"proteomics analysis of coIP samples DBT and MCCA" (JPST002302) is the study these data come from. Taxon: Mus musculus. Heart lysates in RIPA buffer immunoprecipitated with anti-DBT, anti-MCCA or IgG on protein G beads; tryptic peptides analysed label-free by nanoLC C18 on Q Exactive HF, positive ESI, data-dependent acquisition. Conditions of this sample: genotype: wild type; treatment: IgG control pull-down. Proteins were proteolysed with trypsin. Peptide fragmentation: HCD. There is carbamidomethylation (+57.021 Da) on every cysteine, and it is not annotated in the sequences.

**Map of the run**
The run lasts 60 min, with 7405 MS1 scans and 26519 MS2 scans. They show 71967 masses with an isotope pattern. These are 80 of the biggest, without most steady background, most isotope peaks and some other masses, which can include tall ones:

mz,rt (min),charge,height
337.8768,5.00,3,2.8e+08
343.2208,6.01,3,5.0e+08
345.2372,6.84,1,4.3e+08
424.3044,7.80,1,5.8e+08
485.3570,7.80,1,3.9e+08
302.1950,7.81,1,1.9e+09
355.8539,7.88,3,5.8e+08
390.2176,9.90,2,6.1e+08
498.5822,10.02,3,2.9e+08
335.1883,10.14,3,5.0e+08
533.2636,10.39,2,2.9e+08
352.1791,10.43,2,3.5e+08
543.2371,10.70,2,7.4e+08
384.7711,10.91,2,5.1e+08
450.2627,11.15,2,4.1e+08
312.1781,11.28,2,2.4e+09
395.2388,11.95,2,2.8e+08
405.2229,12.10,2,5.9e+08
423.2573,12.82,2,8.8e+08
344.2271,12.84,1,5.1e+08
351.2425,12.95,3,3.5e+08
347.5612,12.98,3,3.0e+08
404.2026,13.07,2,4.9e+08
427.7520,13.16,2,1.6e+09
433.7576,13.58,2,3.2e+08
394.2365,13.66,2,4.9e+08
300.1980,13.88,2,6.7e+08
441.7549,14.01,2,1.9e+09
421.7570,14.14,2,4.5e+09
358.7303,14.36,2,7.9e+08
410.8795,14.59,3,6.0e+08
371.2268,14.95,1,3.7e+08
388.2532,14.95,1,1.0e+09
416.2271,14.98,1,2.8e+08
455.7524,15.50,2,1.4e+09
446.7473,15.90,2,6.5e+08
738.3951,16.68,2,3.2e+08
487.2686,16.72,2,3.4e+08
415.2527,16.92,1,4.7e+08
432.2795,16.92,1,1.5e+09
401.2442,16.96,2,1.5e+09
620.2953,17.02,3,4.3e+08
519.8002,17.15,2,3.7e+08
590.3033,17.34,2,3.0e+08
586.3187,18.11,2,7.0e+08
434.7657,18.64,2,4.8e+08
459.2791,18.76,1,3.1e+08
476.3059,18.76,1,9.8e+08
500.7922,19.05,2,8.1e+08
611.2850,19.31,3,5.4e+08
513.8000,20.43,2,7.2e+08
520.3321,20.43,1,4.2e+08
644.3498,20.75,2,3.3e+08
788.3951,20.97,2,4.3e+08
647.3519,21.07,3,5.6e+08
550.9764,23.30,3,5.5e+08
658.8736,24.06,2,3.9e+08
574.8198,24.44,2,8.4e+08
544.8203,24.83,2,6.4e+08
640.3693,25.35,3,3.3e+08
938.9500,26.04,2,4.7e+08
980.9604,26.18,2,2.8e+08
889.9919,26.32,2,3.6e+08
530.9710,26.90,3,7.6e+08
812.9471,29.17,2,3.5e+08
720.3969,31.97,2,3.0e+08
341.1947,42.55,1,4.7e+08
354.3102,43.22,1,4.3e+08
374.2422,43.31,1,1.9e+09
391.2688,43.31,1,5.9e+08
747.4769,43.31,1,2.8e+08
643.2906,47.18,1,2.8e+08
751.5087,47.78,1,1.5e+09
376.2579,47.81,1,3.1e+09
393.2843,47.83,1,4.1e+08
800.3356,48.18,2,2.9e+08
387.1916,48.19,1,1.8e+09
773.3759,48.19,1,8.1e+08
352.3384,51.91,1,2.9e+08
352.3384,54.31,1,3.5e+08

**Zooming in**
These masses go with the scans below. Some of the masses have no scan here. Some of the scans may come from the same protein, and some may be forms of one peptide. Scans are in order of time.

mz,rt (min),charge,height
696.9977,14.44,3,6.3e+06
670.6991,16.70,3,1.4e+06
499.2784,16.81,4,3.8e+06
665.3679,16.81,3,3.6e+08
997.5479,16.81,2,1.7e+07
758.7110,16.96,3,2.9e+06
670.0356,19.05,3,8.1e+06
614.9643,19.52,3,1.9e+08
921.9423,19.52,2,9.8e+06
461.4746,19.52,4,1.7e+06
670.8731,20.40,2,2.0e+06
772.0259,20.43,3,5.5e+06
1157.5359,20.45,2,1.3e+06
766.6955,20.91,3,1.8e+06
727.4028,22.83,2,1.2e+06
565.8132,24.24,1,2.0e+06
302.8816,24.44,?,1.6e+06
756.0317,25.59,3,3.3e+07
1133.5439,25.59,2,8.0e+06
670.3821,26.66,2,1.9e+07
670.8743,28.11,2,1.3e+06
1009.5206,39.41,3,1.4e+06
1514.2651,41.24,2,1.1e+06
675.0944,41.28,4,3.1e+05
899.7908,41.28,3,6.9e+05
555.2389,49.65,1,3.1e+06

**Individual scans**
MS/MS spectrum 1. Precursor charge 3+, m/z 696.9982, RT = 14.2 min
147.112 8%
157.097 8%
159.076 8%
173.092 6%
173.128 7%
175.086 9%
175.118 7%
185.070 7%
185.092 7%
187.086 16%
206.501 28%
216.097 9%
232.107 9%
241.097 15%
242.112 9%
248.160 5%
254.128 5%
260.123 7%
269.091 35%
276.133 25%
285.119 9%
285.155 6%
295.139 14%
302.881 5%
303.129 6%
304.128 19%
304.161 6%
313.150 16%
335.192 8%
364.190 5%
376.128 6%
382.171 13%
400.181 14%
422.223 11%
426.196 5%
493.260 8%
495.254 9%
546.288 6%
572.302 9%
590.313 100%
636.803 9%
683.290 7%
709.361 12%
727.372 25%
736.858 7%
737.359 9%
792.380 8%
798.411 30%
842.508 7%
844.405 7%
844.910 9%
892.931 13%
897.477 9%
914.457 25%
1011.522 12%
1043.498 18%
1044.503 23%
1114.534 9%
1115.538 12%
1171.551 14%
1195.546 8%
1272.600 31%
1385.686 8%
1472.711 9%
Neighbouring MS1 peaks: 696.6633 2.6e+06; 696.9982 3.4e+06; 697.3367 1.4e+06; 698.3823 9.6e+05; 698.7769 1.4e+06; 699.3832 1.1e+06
Marked peaks: none made
Peptide candidates: unassigned

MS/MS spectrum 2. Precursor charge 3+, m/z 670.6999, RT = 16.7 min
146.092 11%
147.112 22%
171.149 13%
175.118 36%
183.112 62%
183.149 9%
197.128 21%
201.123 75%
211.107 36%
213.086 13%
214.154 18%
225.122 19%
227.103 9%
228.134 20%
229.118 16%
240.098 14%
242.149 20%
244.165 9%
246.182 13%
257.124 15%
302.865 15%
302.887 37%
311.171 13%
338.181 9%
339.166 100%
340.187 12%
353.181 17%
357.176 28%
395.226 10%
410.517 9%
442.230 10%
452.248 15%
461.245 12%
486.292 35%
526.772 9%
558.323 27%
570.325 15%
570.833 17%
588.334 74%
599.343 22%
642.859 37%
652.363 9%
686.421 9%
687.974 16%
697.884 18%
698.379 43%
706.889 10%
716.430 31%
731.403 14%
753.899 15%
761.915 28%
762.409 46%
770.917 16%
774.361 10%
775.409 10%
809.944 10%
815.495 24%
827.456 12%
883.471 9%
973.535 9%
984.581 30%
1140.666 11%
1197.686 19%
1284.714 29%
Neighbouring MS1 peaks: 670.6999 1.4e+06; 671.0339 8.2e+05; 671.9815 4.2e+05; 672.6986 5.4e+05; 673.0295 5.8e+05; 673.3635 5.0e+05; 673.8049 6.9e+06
Marked peaks: 339.166 b(3)-H2O, 201.123 a(2), 762.409 y(15)-NH3 2+, 698.379 y(14)-NH3 2+, 642.859 y(13) 2+, 211.107 b(2)-H2O, 1284.714 y(13), 357.176 b(3), 761.915 y(15)-H2O 2+, 558.323 y(6), 147.112 y(1), 599.343 y(12) 2+, 242.149 internal QL, 228.134 internal VQ, 1197.686 y(12), 214.154 internal QL-CO, 697.884 y(14)-H2O 2+, 570.833 y(11) 2+, 229.118 b(2), 770.917 y(15) 2+, 257.124 internal QQ, 452.248 b(4)-H2O, 246.182 y(2), 827.456 y(16) 2+, 1140.666 y(11), 775.409 b(14) 2+, 706.889 y(14) 2+, 686.421 y(7)
Peptide candidates: {"EVQLQQSGP(+15.99)ELVKPGASVK": "moderate"}

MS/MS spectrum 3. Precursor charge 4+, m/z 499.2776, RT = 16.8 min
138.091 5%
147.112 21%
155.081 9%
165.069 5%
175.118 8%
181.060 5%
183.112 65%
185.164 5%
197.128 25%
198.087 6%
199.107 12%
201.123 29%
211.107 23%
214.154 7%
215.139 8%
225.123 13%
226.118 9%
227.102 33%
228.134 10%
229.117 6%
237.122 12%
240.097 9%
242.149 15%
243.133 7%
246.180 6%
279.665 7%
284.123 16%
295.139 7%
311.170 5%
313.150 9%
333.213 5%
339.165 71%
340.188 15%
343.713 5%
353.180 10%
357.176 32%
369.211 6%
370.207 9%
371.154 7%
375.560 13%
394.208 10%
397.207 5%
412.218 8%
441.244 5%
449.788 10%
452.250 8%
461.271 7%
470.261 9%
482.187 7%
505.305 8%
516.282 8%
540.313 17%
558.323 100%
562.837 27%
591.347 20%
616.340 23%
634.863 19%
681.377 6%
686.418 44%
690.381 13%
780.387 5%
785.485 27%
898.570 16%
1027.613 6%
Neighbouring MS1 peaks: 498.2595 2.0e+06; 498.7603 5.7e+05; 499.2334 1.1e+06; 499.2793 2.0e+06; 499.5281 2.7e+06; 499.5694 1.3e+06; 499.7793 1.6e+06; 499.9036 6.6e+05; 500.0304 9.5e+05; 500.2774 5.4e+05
Marked peaks: 558.323 y(6), 339.165 b(3)-H2O, 686.418 y(7), 227.102 internal PE, 357.176 b(3), 201.123 a(2), 562.837 y(11) 2+, 785.485 y(8), 211.107 b(2)-H2O, 147.112 y(1), 591.347 y(12) 2+, 634.863 y(13) 2+, 540.313 y(6)-H2O, 284.123 internal GPE, 898.570 y(9), 242.149 internal QL, 340.188 internal PEL, 690.381 y(14)-NH3 2+, 375.560 y(11) 3+, 225.123 internal EL-H2O, 199.107 internal PE-CO, 449.788 y(9) 2+, 228.134 internal VQ, 226.118 internal PGA, 313.150 internal PGAS, 155.081 internal GP, 370.207 internal QLQ, 470.261 b(4), 452.250 b(4)-H2O, 215.139 internal EL-CO, 412.218 internal PGASV, 505.305 y(10)-H2O 2+, 461.271 y(5), 214.154 internal QL-CO, 371.154 internal SGPE, 243.133 internal EL, 279.665 y(6) 2+, 1027.613 y(10), 229.117 b(2), 246.180 y(2), 397.207 internal GPEL, 343.713 y(7) 2+, 333.213 y(3)
Peptide candidates: {"EVQLQQSGPELVKPGASVK": "very strong"}

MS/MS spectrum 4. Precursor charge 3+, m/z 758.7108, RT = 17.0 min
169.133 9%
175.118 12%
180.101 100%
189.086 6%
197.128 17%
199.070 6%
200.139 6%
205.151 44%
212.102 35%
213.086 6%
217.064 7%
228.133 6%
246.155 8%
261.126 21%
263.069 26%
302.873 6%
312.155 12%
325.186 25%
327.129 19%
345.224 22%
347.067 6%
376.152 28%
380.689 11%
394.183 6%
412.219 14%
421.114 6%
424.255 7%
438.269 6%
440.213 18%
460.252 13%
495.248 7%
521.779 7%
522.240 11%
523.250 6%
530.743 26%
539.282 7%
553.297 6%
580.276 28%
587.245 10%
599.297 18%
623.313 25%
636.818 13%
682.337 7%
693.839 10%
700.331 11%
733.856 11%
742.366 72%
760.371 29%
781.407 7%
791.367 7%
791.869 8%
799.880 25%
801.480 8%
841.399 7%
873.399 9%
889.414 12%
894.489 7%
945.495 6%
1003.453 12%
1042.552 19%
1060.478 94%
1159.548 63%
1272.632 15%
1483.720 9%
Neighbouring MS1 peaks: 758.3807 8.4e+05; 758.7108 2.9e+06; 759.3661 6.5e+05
Marked peaks: 1060.478 y(9), 742.366 y(13) 2+, 1159.548 y(10), 212.102 internal PN, 760.371 y(6), 580.276 y(10) 2+, 530.743 y(9) 2+, 325.186 internal PNI, 799.880 y(14) 2+, 623.313 y(5), 345.224 y(3), 327.129 internal DPN, 599.297 b(11)-NH3 2+, 440.213 internal DPNI, 1272.632 y(11), 460.252 y(4), 636.818 y(11) 2+, 1003.453 y(8), 889.414 y(7), 175.118 y(1), 380.689 y(6) 2+, 733.856 y(13)-NH3 2+, 693.839 y(12) 2+, 1483.720 y(13), 246.155 y(2), 424.255 internal PNIV, 791.367 b(7), 200.139 internal NI-CO, 213.086 internal DP, 189.086 b(2), 228.133 internal NI
Peptide candidates: {"STSRIMDPNIVGNEHYDVAR": "strong"}

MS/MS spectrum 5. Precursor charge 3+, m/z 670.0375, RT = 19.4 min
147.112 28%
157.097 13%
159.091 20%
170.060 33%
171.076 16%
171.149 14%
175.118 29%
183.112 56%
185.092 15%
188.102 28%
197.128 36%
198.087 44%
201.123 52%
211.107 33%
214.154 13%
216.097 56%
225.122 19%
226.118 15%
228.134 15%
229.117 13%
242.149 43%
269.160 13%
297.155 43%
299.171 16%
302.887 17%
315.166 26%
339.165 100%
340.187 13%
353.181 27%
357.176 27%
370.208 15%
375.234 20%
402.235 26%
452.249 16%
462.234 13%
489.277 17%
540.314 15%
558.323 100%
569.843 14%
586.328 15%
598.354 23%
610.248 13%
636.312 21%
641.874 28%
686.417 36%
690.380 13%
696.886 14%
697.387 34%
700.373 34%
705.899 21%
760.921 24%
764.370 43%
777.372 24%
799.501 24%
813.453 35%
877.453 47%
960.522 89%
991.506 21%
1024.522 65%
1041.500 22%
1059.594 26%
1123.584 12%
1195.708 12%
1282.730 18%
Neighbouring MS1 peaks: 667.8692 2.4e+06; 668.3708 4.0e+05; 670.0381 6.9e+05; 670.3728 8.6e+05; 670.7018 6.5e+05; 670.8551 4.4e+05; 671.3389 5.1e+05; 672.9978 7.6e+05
Against scan 3, this peptide measures about 14.01 Da heavier. Shared peaks include scan 3's b(2), b(3), y(1), y(6) and y(7). Shifted by that mass, divided by the ion's charge: scan 3's y(11) 2+ to 569.843, y(12) 2+ to 598.354, y(13) 2+ to 641.874.
Marked peaks: 558.323 y(6), 339.165 b(3)-H2O, 216.097 internal GAS, 201.123 a(2), 198.087 internal GAS-H2O, 686.417 y(7), 697.387 y(14)-NH3 2+, 211.107 b(2)-H2O, 641.874 y(13) 2+, 147.112 y(1), 357.176 b(3), 315.166 internal GASV, 760.921 y(15)-H2O 2+, 598.354 y(12) 2+, 705.899 y(14) 2+, 1282.730 y(13), 452.249 b(4)-H2O, 370.208 internal QLQ, 226.118 internal PGA, 540.314 y(6)-H2O, 569.843 y(11) 2+, 229.117 b(2), 1195.708 y(12)
Peptide candidates: {"EVQLQQSGPE(+14.02)LVKPGASVK": "weak", "EVQLQQSGPELVK(+14.02)PGASVK": "very weak"}
Localization is not certain.

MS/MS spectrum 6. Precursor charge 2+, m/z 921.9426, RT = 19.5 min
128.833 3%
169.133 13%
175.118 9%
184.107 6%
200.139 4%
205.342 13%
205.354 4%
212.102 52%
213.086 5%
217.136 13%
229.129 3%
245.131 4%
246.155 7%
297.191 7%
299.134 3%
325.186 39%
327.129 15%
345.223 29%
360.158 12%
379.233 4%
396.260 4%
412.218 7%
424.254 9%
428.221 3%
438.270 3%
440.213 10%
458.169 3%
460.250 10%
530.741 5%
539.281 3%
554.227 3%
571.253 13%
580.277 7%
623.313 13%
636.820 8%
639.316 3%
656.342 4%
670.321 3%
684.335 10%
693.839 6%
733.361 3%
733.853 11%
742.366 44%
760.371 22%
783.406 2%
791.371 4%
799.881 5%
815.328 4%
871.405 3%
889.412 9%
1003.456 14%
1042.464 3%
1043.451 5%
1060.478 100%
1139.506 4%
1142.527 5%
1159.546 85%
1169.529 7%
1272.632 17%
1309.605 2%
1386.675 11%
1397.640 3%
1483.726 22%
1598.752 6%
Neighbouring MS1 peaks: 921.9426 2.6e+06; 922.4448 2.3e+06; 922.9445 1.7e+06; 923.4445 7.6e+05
Relative to scan 4, this peptide measures about 431.24 Da lighter. Shared peaks include that scan's y(10), y(10) 2+, y(11), y(11) 2+, y(12) 2+, y(13), y(13) 2+ and y(14) 2+.
Marked peaks: 1060.478 y(9), 1159.546 y(10), 212.102 internal PN, 742.366 y(13) 2+, 325.186 internal PNI, 345.223 y(3), 760.371 y(6), 1483.726 y(13), 1272.632 y(11), 327.129 internal DPN, 1003.456 y(8), 217.136 a(2), 623.313 y(5), 571.253 b(5), 360.158 b(3), 733.853 y(13)-NH3 2+, 1386.675 y(12), 460.250 y(4), 684.335 b(6), 440.213 internal DPNI, 175.118 y(1), 889.412 y(7), 424.254 internal PNIV, 636.820 y(11) 2+, 246.155 y(2), 580.277 y(10) 2+, 693.839 y(12) 2+, 184.107 internal PN-CO, 1598.752 y(14), 213.086 internal DP, 1142.527 y(10)-NH3, 799.881 y(14) 2+, 1043.451 y(9)-NH3, 530.741 y(9) 2+, 245.131 b(2), 656.342 a(6), 791.371 y(14)-NH3 2+, 554.227 b(5)-NH3, 1042.464 y(9)-H2O, 733.361 y(13)-H2O 2+, 229.129 y(2)-NH3, 871.405 y(7)-H2O, 458.169 internal MDPN, 783.406 b(7)
Peptide candidates: {"IMDPNIVGNEHYDVAR": "very strong"}

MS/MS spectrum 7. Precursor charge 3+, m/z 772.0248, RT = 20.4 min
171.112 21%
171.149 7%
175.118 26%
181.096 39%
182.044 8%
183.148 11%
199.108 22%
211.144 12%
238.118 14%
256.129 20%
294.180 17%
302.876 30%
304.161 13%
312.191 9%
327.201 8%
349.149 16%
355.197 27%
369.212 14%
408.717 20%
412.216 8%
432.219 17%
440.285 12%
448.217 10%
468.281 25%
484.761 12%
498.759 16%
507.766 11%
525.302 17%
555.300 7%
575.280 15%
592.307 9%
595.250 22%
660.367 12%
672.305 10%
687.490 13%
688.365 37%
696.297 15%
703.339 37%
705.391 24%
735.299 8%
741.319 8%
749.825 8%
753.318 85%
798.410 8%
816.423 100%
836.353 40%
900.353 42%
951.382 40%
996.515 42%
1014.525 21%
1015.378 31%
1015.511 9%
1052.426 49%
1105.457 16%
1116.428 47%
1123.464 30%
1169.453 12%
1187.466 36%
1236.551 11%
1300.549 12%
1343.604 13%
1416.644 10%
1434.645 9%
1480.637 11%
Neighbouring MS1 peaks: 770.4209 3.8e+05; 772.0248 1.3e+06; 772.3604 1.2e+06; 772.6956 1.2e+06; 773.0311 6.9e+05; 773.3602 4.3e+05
Marked peaks: 816.423 b(8), 753.318 y(6), 1052.426 y(9)-CH4SO, 1116.428 y(9), 996.515 b(10)-H2O, 900.353 y(7), 836.353 y(7)-CH4SO, 951.382 y(8)-CH4SO, 181.096 internal PT-H2O, 688.365 b(7), 1187.466 y(10), 1015.378 y(8), 1123.464 y(10)-CH4SO, 355.197 internal PSAV, 175.118 y(1), 468.281 b(5), 199.108 internal PT, 595.250 y(4), 1014.525 b(10), 171.112 internal AV, 256.129 internal PSA, 294.180 internal PTL-H2O, 525.302 b(6), 432.219 y(3), 349.149 internal GYQ, 696.297 y(5), 575.280 internal PSAVGY, 369.212 b(4), 238.118 internal PSA-H2O, 304.161 y(2), 211.144 b(2), 660.367 a(7), 1300.549 y(11), 1169.453 y(10)-H2O, 440.285 a(5), 1236.551 y(11)-CH4SO, 183.148 a(2), 1480.637 y(13)-H2O, 448.217 internal VGYQ, 1434.645 y(13)-CH4SO, 312.191 internal PTL, 798.410 b(8)-H2O, 741.319 y(13)-NH3 2+, 749.825 y(13) 2+, 412.216 internal PSAVG
Peptide candidates: {"IPSAVGYQPTLATDM(+15.99)GTM(+31.99)QER": "strong"}

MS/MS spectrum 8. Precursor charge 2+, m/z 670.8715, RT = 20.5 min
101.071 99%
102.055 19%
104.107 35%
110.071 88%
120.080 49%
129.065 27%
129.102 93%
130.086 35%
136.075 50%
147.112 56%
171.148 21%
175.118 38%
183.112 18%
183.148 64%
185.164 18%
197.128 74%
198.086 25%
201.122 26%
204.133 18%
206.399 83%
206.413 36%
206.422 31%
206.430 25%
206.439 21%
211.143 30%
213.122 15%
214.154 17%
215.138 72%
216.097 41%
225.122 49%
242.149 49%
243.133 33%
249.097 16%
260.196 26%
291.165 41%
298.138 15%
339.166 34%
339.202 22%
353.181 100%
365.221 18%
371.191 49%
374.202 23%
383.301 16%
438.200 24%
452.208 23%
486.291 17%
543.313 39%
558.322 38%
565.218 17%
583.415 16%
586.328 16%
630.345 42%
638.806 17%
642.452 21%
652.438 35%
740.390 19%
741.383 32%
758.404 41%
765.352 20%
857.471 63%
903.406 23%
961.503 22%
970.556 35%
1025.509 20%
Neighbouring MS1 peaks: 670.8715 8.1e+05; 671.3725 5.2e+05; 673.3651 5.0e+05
Marked peaks: 353.181 b(3)-H2O, 101.071 imm(Q), 129.102 y(1)-H2O, 215.138 a(2), 857.471 y(8), 147.112 y(1), 371.191 b(3), 225.122 b(2)-H2O, 630.345 y(6), 758.404 y(7), 543.313 y(5), 970.556 y(9), 130.086 y(1)-NH3, 243.133 b(2), 741.383 y(7)-NH3, 260.196 y(2), 102.055 a(1), 740.390 y(7)-H2O, 486.291 y(4)
Peptide candidates: {"Q(+0.98)IQLVQSGPELK": "strong", "QIQ(+0.98)LVQSGPELK": "very weak"}
Localization is not certain.

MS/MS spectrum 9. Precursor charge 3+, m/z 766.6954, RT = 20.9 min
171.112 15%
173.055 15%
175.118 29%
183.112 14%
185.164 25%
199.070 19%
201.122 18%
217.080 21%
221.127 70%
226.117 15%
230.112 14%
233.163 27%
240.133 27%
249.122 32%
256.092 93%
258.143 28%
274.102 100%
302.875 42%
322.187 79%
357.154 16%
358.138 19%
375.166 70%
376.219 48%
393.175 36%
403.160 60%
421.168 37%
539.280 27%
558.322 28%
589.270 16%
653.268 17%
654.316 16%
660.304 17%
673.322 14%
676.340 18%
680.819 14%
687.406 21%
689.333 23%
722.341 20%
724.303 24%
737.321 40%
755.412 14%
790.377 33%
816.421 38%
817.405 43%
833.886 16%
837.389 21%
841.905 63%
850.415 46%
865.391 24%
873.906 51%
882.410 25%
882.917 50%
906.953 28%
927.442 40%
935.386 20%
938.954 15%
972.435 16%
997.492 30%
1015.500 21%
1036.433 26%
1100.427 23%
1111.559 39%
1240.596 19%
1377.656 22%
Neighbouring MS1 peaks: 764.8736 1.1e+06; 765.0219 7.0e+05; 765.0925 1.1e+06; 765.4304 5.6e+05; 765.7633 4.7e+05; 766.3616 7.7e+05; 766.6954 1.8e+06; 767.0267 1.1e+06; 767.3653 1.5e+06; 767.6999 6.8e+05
Marked peaks: 816.421 b(8), 997.492 b(10)-NH3, 175.118 y(1), 1100.427 y(9)
Peptide candidates: {"IPSAVGYQPTLATDM(+31.99)GTMQER": "very weak", "IPSAVGYQPTLATDMGTM(+31.99)QER": "very weak"}
Localization is not certain.

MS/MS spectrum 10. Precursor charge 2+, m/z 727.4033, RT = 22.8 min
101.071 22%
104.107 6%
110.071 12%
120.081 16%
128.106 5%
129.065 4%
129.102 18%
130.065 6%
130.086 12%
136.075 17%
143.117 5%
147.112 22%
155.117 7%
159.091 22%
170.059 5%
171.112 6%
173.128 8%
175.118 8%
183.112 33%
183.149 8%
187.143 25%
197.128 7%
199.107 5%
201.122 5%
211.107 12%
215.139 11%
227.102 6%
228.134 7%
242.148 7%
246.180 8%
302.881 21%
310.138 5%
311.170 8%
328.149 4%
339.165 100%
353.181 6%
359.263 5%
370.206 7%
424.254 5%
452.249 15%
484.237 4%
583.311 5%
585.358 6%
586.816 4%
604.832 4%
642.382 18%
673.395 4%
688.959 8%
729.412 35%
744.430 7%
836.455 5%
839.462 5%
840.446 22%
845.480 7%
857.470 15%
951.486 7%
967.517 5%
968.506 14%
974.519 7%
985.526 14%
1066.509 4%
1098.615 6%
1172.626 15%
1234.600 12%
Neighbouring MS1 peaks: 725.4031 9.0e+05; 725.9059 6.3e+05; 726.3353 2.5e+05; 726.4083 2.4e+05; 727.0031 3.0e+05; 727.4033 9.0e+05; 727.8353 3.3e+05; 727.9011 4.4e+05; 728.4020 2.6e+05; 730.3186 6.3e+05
Marked peaks: 339.165 b(3)-NH3, 729.412 y(7), 147.112 y(1), 840.446 y(8)-NH3, 101.071 a(1), 129.102 y(1)-H2O, 642.382 y(6), 452.249 b(4)-NH3, 857.470 y(8), 985.526 y(9), 968.506 y(9)-NH3, 130.086 y(1)-NH3, 211.107 b(2)-NH3, 246.180 y(2), 228.134 b(2), 370.206 internal QLQ, 242.148 internal QL, 227.102 internal PE, 1098.615 y(10), 585.358 y(5), 199.107 internal PE-CO, 359.263 y(3), 839.462 y(8)-H2O, 967.517 y(9)-H2O, 604.832 y(11)-H2O 2+
Peptide candidates: {"QVQLQQSGPELVK": "very strong"}

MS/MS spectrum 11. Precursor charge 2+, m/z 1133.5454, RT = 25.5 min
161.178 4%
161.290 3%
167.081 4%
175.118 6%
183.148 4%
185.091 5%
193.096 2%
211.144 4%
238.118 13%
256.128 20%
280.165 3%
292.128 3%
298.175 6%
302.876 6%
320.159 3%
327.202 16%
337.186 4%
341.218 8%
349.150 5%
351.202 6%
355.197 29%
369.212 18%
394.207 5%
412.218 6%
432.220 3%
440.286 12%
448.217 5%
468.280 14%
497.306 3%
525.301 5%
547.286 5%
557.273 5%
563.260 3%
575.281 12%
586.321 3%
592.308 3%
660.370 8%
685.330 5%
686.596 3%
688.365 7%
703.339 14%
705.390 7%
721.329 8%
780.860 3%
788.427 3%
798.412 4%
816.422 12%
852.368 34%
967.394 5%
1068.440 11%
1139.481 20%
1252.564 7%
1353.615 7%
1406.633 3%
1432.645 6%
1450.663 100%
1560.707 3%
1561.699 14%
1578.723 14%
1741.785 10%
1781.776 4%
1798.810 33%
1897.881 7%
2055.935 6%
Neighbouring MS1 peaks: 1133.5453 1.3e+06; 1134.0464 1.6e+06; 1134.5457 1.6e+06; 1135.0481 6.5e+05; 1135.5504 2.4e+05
Relative to scan 7, the neutral mass is about 47.98 Da lighter. Shared peaks include scan 7's b(2), b(4), b(5), b(6), b(7), b(8), y(1) and y(3). Shifted by that mass: scan 7's y(7) to 852.368, y(8) to 967.394, y(9) to 1068.440, y(10) to 1139.481, y(11) to 1252.564.
Marked peaks: 1450.663 y(13), 852.368 y(7), 1798.810 y(16), 355.197 internal PSAV, 256.128 internal PSA, 1139.481 y(10), 369.212 b(4), 1578.723 y(14), 468.280 b(5), 1561.699 y(14)-NH3, 238.118 internal PSA-H2O, 440.286 a(5), 816.422 b(8), 575.281 internal PSAVGY, 1068.440 y(9), 1741.785 y(15), 721.329 y(6), 660.370 a(7), 341.218 a(4), 1353.615 y(12), 688.365 b(7), 1252.564 y(11), 1897.881 y(17), 1432.645 y(13)-H2O, 175.118 y(1), 2055.935 y(19), 351.202 b(4)-H2O, 412.218 internal PSAVG, 298.175 b(3), 525.301 b(6), 349.150 internal GYQ, 967.394 y(8), 185.091 internal PS, 448.217 internal VGYQ, 211.144 b(2), 183.148 a(2), 167.081 internal PS-H2O, 1781.776 y(16)-NH3, 798.412 b(8)-H2O, 563.260 y(4), 1560.707 y(14)-H2O, 780.860 y(14)-H2O 2+, 497.306 a(6), 280.165 b(3)-H2O, 292.128 internal YQ, 432.220 y(3), 320.159 internal VGY, 788.427 a(8)
Peptide candidates: {"IPSAVGYQPTLATDMGTMQER": "very strong"}

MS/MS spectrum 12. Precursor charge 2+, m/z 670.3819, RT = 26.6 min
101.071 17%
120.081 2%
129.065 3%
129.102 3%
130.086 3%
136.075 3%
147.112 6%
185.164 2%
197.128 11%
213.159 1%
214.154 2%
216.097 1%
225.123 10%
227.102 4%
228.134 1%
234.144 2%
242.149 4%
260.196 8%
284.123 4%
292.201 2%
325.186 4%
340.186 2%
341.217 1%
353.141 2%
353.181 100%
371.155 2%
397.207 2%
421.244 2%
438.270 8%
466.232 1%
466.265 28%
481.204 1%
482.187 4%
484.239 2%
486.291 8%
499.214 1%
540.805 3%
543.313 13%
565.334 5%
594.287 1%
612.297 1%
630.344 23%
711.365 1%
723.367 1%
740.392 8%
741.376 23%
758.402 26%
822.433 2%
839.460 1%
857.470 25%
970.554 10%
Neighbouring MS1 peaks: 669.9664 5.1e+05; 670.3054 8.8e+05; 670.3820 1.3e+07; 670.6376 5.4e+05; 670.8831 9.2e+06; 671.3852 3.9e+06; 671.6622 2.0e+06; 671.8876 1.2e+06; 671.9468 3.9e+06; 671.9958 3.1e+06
Relative to scan 8, this peptide measures about 0.98 Da lighter. The peaks in common include scan 8's y(1), y(2), y(4), y(5), y(6), y(7), y(8) and y(9). Moved by the same mass: that scan's b(2) to 242.149.
Marked peaks: 353.181 b(3)-NH3, 466.265 b(4)-NH3, 758.402 y(7), 857.470 y(8), 630.344 y(6), 741.376 y(7)-NH3, 101.071 a(1), 543.313 y(5), 970.554 y(9), 225.123 b(2)-NH3, 260.196 y(2), 740.392 y(7)-H2O, 486.291 y(4), 147.112 y(1), 565.334 b(5)-NH3, 284.123 internal GPE, 242.149 b(2), 227.102 internal PE, 540.805 y(10)-H2O 2+, 130.086 y(1)-NH3, 129.102 y(1)-H2O, 397.207 internal GPEL, 340.186 internal PEL, 371.155 internal SGPE, 185.164 internal LV-CO, 214.154 a(2), 341.217 internal QLV, 839.460 y(8)-H2O, 228.134 internal VQ, 216.097 internal QS, 213.159 internal LV
Peptide candidates: {"QIQLVQSGPELK": "very strong"}

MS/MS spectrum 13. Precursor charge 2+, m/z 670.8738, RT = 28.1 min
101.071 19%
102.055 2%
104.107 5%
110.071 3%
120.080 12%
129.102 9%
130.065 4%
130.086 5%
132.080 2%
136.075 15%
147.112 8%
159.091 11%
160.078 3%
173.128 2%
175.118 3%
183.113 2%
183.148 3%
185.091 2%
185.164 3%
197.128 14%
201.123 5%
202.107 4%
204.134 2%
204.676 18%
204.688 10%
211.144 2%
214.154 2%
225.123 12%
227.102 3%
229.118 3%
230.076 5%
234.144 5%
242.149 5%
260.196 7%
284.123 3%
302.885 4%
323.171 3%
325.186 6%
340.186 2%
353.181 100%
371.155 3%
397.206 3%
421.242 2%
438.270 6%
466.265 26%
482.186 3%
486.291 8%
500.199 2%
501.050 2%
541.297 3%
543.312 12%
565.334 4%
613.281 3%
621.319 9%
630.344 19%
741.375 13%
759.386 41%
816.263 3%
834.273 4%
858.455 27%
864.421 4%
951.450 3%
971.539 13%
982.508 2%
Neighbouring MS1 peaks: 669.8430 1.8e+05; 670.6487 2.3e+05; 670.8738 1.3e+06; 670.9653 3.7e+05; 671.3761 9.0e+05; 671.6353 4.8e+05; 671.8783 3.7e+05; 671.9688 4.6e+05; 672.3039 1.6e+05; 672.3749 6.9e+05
The same precursor as scan 8, but 8 min later. A modification may sit on another residue here, which would move the fragments between the two sites. Recurring here: that scan's y(1), y(2), y(4), y(5) and y(6).
Marked peaks: 353.181 b(3)-NH3, 759.386 y(7), 858.455 y(8), 466.265 b(4)-NH3, 630.344 y(6), 101.071 a(1), 741.375 y(7)-H2O, 971.539 y(9), 543.312 y(5), 225.123 b(2)-NH3, 129.102 y(1)-H2O, 147.112 y(1), 486.291 y(4), 260.196 y(2), 130.086 y(1)-NH3, 201.123 internal VQ(+0.98)-CO, 242.149 b(2), 565.334 b(5)-NH3, 397.206 internal GPEL, 227.102 internal PE, 541.297 y(10)-H2O 2+, 371.155 internal Q(+0.98)SGP, 229.118 internal VQ(+0.98), 284.123 internal GPE, 340.186 internal PEL, 102.055 imm(E), 214.154 a(2)
Peptide candidates: {"QIQLVQ(+0.98)SGPELK": "very strong"}

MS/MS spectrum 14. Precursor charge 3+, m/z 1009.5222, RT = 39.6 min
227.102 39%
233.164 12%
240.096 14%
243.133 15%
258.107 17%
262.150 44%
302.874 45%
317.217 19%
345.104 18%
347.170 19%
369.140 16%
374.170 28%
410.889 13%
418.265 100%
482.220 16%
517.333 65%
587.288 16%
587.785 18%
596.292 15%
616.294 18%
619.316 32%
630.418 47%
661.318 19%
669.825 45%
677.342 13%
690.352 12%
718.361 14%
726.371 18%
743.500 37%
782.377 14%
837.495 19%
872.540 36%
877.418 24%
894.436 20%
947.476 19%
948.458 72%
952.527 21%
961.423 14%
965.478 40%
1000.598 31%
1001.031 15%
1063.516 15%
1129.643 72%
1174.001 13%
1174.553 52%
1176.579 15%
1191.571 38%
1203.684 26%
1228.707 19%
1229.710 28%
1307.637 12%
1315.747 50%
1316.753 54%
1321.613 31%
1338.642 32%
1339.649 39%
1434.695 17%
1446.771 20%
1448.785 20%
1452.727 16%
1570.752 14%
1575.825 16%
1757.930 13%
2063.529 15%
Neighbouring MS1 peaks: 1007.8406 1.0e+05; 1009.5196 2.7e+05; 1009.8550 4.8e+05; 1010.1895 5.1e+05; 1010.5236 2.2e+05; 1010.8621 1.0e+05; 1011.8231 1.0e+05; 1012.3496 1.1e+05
Marked peaks: 418.265 y(4), 948.458 b(9)-NH3, 1129.643 y(10), 517.333 y(5), 1316.753 y(12) isotope, 1174.553 b(11)-NH3, 1315.747 y(12), 630.418 y(6), 669.825 b(12) 2+, 965.478 b(9), 227.102 internal PE, 1339.649 b(12) isotope, 1191.571 b(11), 743.500 y(7), 872.540 y(8), 619.316 internal PIHAEA, 1338.642 b(12), 1321.613 b(12)-NH3, 1000.598 y(9), 374.170 internal PEF, 1229.710 y(11) isotope, 877.418 b(8)-NH3, 1446.771 y(13), 894.436 b(8), 317.217 y(3), 947.476 b(9)-H2O, 661.318 b(12)-NH3 2+, 1228.707 y(11), 347.170 b(3), 726.371 b(13) 2+, 587.785 b(11)-NH3 2+, 616.294 internal PEFIE, 258.107 internal EQ, 1434.695 b(13)-NH3, 587.288 b(11)-H2O 2+, 1575.825 y(14), 243.133 internal IE, 596.292 b(11) 2+, 240.096 internal EQ-H2O, 782.377 b(14)-NH3 2+, 677.342 b(6)-NH3
Peptide candidates: {"QFAPIHAEAPEFIEMSVEQEILVTGIK": "very strong"}

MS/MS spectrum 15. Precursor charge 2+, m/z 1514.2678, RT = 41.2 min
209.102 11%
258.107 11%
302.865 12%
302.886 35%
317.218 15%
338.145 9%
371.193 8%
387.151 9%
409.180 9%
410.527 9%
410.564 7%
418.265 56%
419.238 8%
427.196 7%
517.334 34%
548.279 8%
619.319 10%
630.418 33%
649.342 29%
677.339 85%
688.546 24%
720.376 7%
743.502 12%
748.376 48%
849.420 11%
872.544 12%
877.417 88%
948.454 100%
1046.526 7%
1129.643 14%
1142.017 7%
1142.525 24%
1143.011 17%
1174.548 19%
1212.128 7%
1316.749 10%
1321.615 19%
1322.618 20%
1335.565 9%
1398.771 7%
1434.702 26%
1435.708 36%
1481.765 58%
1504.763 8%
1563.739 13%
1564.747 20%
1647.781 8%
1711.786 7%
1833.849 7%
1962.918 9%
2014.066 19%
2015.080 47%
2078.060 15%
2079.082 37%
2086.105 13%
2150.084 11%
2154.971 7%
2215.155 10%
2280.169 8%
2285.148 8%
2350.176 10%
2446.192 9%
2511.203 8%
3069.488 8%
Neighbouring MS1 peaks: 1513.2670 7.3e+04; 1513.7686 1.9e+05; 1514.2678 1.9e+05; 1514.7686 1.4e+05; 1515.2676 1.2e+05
Against scan 14, this peptide measures about 0.98 Da heavier. Shared peaks include that scan's y(3), y(4), y(5), y(6), y(7), y(8) and y(10).
Marked peaks: 948.454 b(9)-H2O, 877.417 b(8)-H2O, 677.339 b(6)-H2O, 418.265 y(4), 748.376 b(7)-H2O, 1435.708 b(13)-H2O isotope, 517.334 y(5), 630.418 y(6), 1434.702 b(13)-H2O, 1564.747 b(14)-H2O isotope, 1322.618 b(12)-H2O isotope, 1174.548 b(11)-H2O, 1321.615 b(12)-H2O, 317.218 y(3), 1129.643 y(10), 1563.739 b(14)-H2O, 872.544 y(8), 743.502 y(7), 258.107 internal EQ, 209.102 internal HA, 619.319 internal PIHAEA, 409.180 internal HAEA, 338.145 internal HAE, 387.151 internal EQE, 371.193 internal QEI, 548.279 internal PIHAE, 419.238 internal APIH, 2511.203 b(22), 427.196 b(4)-H2O
Peptide candidates: {"Q(+0.98)FAPIHAEAPEFIEMSVEQEILVTGIK": "weak"}

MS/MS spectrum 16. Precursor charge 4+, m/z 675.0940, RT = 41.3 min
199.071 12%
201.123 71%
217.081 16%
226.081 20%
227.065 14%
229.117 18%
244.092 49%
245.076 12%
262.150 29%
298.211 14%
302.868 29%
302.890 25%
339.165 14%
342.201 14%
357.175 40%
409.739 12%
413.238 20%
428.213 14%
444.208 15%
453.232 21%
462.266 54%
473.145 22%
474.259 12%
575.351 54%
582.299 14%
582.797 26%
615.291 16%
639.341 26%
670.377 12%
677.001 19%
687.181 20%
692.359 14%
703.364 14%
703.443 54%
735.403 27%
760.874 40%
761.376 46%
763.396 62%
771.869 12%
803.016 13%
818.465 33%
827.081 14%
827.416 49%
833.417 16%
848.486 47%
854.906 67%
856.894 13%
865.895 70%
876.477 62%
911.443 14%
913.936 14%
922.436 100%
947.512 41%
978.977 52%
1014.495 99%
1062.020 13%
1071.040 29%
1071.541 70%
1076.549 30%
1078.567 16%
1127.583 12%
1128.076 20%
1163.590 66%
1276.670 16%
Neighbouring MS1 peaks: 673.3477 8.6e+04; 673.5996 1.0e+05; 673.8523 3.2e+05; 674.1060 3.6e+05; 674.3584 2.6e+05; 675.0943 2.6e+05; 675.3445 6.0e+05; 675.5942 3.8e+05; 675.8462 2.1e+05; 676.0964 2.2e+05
Marked peaks: 922.436 y(16) 2+, 1014.495 y(18) 2+, 201.123 b(2), 865.895 y(15) 2+, 1071.541 y(19) 2+ isotope, 1163.590 y(10), 575.351 y(5), 462.266 y(4), 703.443 y(6), 978.977 y(17) 2+, 244.092 internal QD, 947.512 y(8), 357.175 internal LQD, 818.465 y(7), 1076.549 y(9), 262.150 y(2), 1071.040 y(19) 2+, 413.238 internal DIIA, 1128.076 y(20) 2+ isotope, 229.117 internal DI, 1276.670 y(11), 217.081 internal SE, 615.291 y(16) 3+, 444.208 b(4), 298.211 internal IIA, 582.299 y(10) 2+, 342.201 internal DII, 703.364 y(12) 2+, 227.065 internal ED-H2O, 1062.020 b(19) 2+, 856.894 y(15)-H2O 2+, 245.076 internal ED, 409.739 y(7) 2+, 1127.583 y(20) 2+, 670.377 b(6), 199.071 internal SE-H2O, 474.259 y(8) 2+, 771.869 y(13) 2+
Peptide candidates: {"SLQDIIAILGMDELSEEDKLTVSR + a sodium ion in place of a proton (+21.982 Da) (site open)": "strong"}

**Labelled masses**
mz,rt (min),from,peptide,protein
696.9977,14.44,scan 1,unknown,-
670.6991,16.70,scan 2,EVQLQQSGP(+15.99)ELVKPGASVK (uncertain),"Igh (or a close relative), if the peptide is right"
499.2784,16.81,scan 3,EVQLQQSGPELVKPGASVK,Igh (or a close relative)
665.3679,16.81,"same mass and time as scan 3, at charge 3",EVQLQQSGPELVKPGASVK,Igh (or a close relative)
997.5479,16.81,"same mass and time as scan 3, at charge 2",EVQLQQSGPELVKPGASVK,Igh (or a close relative)
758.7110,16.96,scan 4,STSRIMDPNIVGNEHYDVAR,Atp5f1b
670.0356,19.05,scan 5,EVQLQQSGPE(+14.02)LVKPGASVK (uncertain),"Igh (or a close relative), if the peptide is right"
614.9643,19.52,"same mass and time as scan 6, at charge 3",IMDPNIVGNEHYDVAR,Atp5f1b
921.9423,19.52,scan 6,IMDPNIVGNEHYDVAR,Atp5f1b
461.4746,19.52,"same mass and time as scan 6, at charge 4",IMDPNIVGNEHYDVAR,Atp5f1b
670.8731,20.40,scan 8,Q(+0.98)IQLVQSGPELK (site uncertain),a variant or close relative of Igh
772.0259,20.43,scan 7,IPSAVGYQPTLATDM(+15.99)GTM(+31.99)QER,Atp5f1b
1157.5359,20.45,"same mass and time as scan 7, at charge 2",IPSAVGYQPTLATDM(+15.99)GTM(+31.99)QER,Atp5f1b
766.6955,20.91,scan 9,IPSAVGYQPTLATDM(+31.99)GTMQER (only a guess),"Atp5f1b, if the peptide is right"
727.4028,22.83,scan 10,QVQLQQSGPELVK,a variant or close relative of Igh
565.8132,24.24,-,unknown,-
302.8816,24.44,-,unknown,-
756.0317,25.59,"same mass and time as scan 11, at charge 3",IPSAVGYQPTLATDMGTMQER,Atp5f1b
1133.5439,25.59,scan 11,IPSAVGYQPTLATDMGTMQER,Atp5f1b
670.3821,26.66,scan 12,QIQLVQSGPELK,a variant or close relative of Igh
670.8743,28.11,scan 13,QIQLVQ(+0.98)SGPELK,a variant or close relative of Igh
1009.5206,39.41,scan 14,QFAPIHAEAPEFIEMSVEQEILVTGIK,Atp5f1b
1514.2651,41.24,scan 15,Q(+0.98)FAPIHAEAPEFIEMSVEQEILVTGIK (uncertain),"Atp5f1b, if the peptide is right"
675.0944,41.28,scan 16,"SLQDIIAILGMDELSEEDKLTVSR plus a sodium ion in place of a proton (+21.982 Da), site not determined",Atp5f1b
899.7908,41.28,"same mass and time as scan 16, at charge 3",SLQDIIAILGMDELSEEDKLTVSR with a sodium ion in place of a proton (+21.982 Da) (unlocalised),Atp5f1b
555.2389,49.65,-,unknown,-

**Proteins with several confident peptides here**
- Scans 3, 8, 10, 12 and 13: 3 peptides of Igh protein (Igh, Q2KHS9) or of its close relatives. Scans 2 and 5 may belong here too.
- Scans 4, 6, 7, 11, 14 and 16: 5 peptides of ATP synthase F(1) complex catalytic subunit beta, mitochondrial (Atp5f1b, P56480). These scans cover residues 162-188, 325-345, 403-422 and 433-456 of its 529 residues. Scans 9 and 15 may belong here too.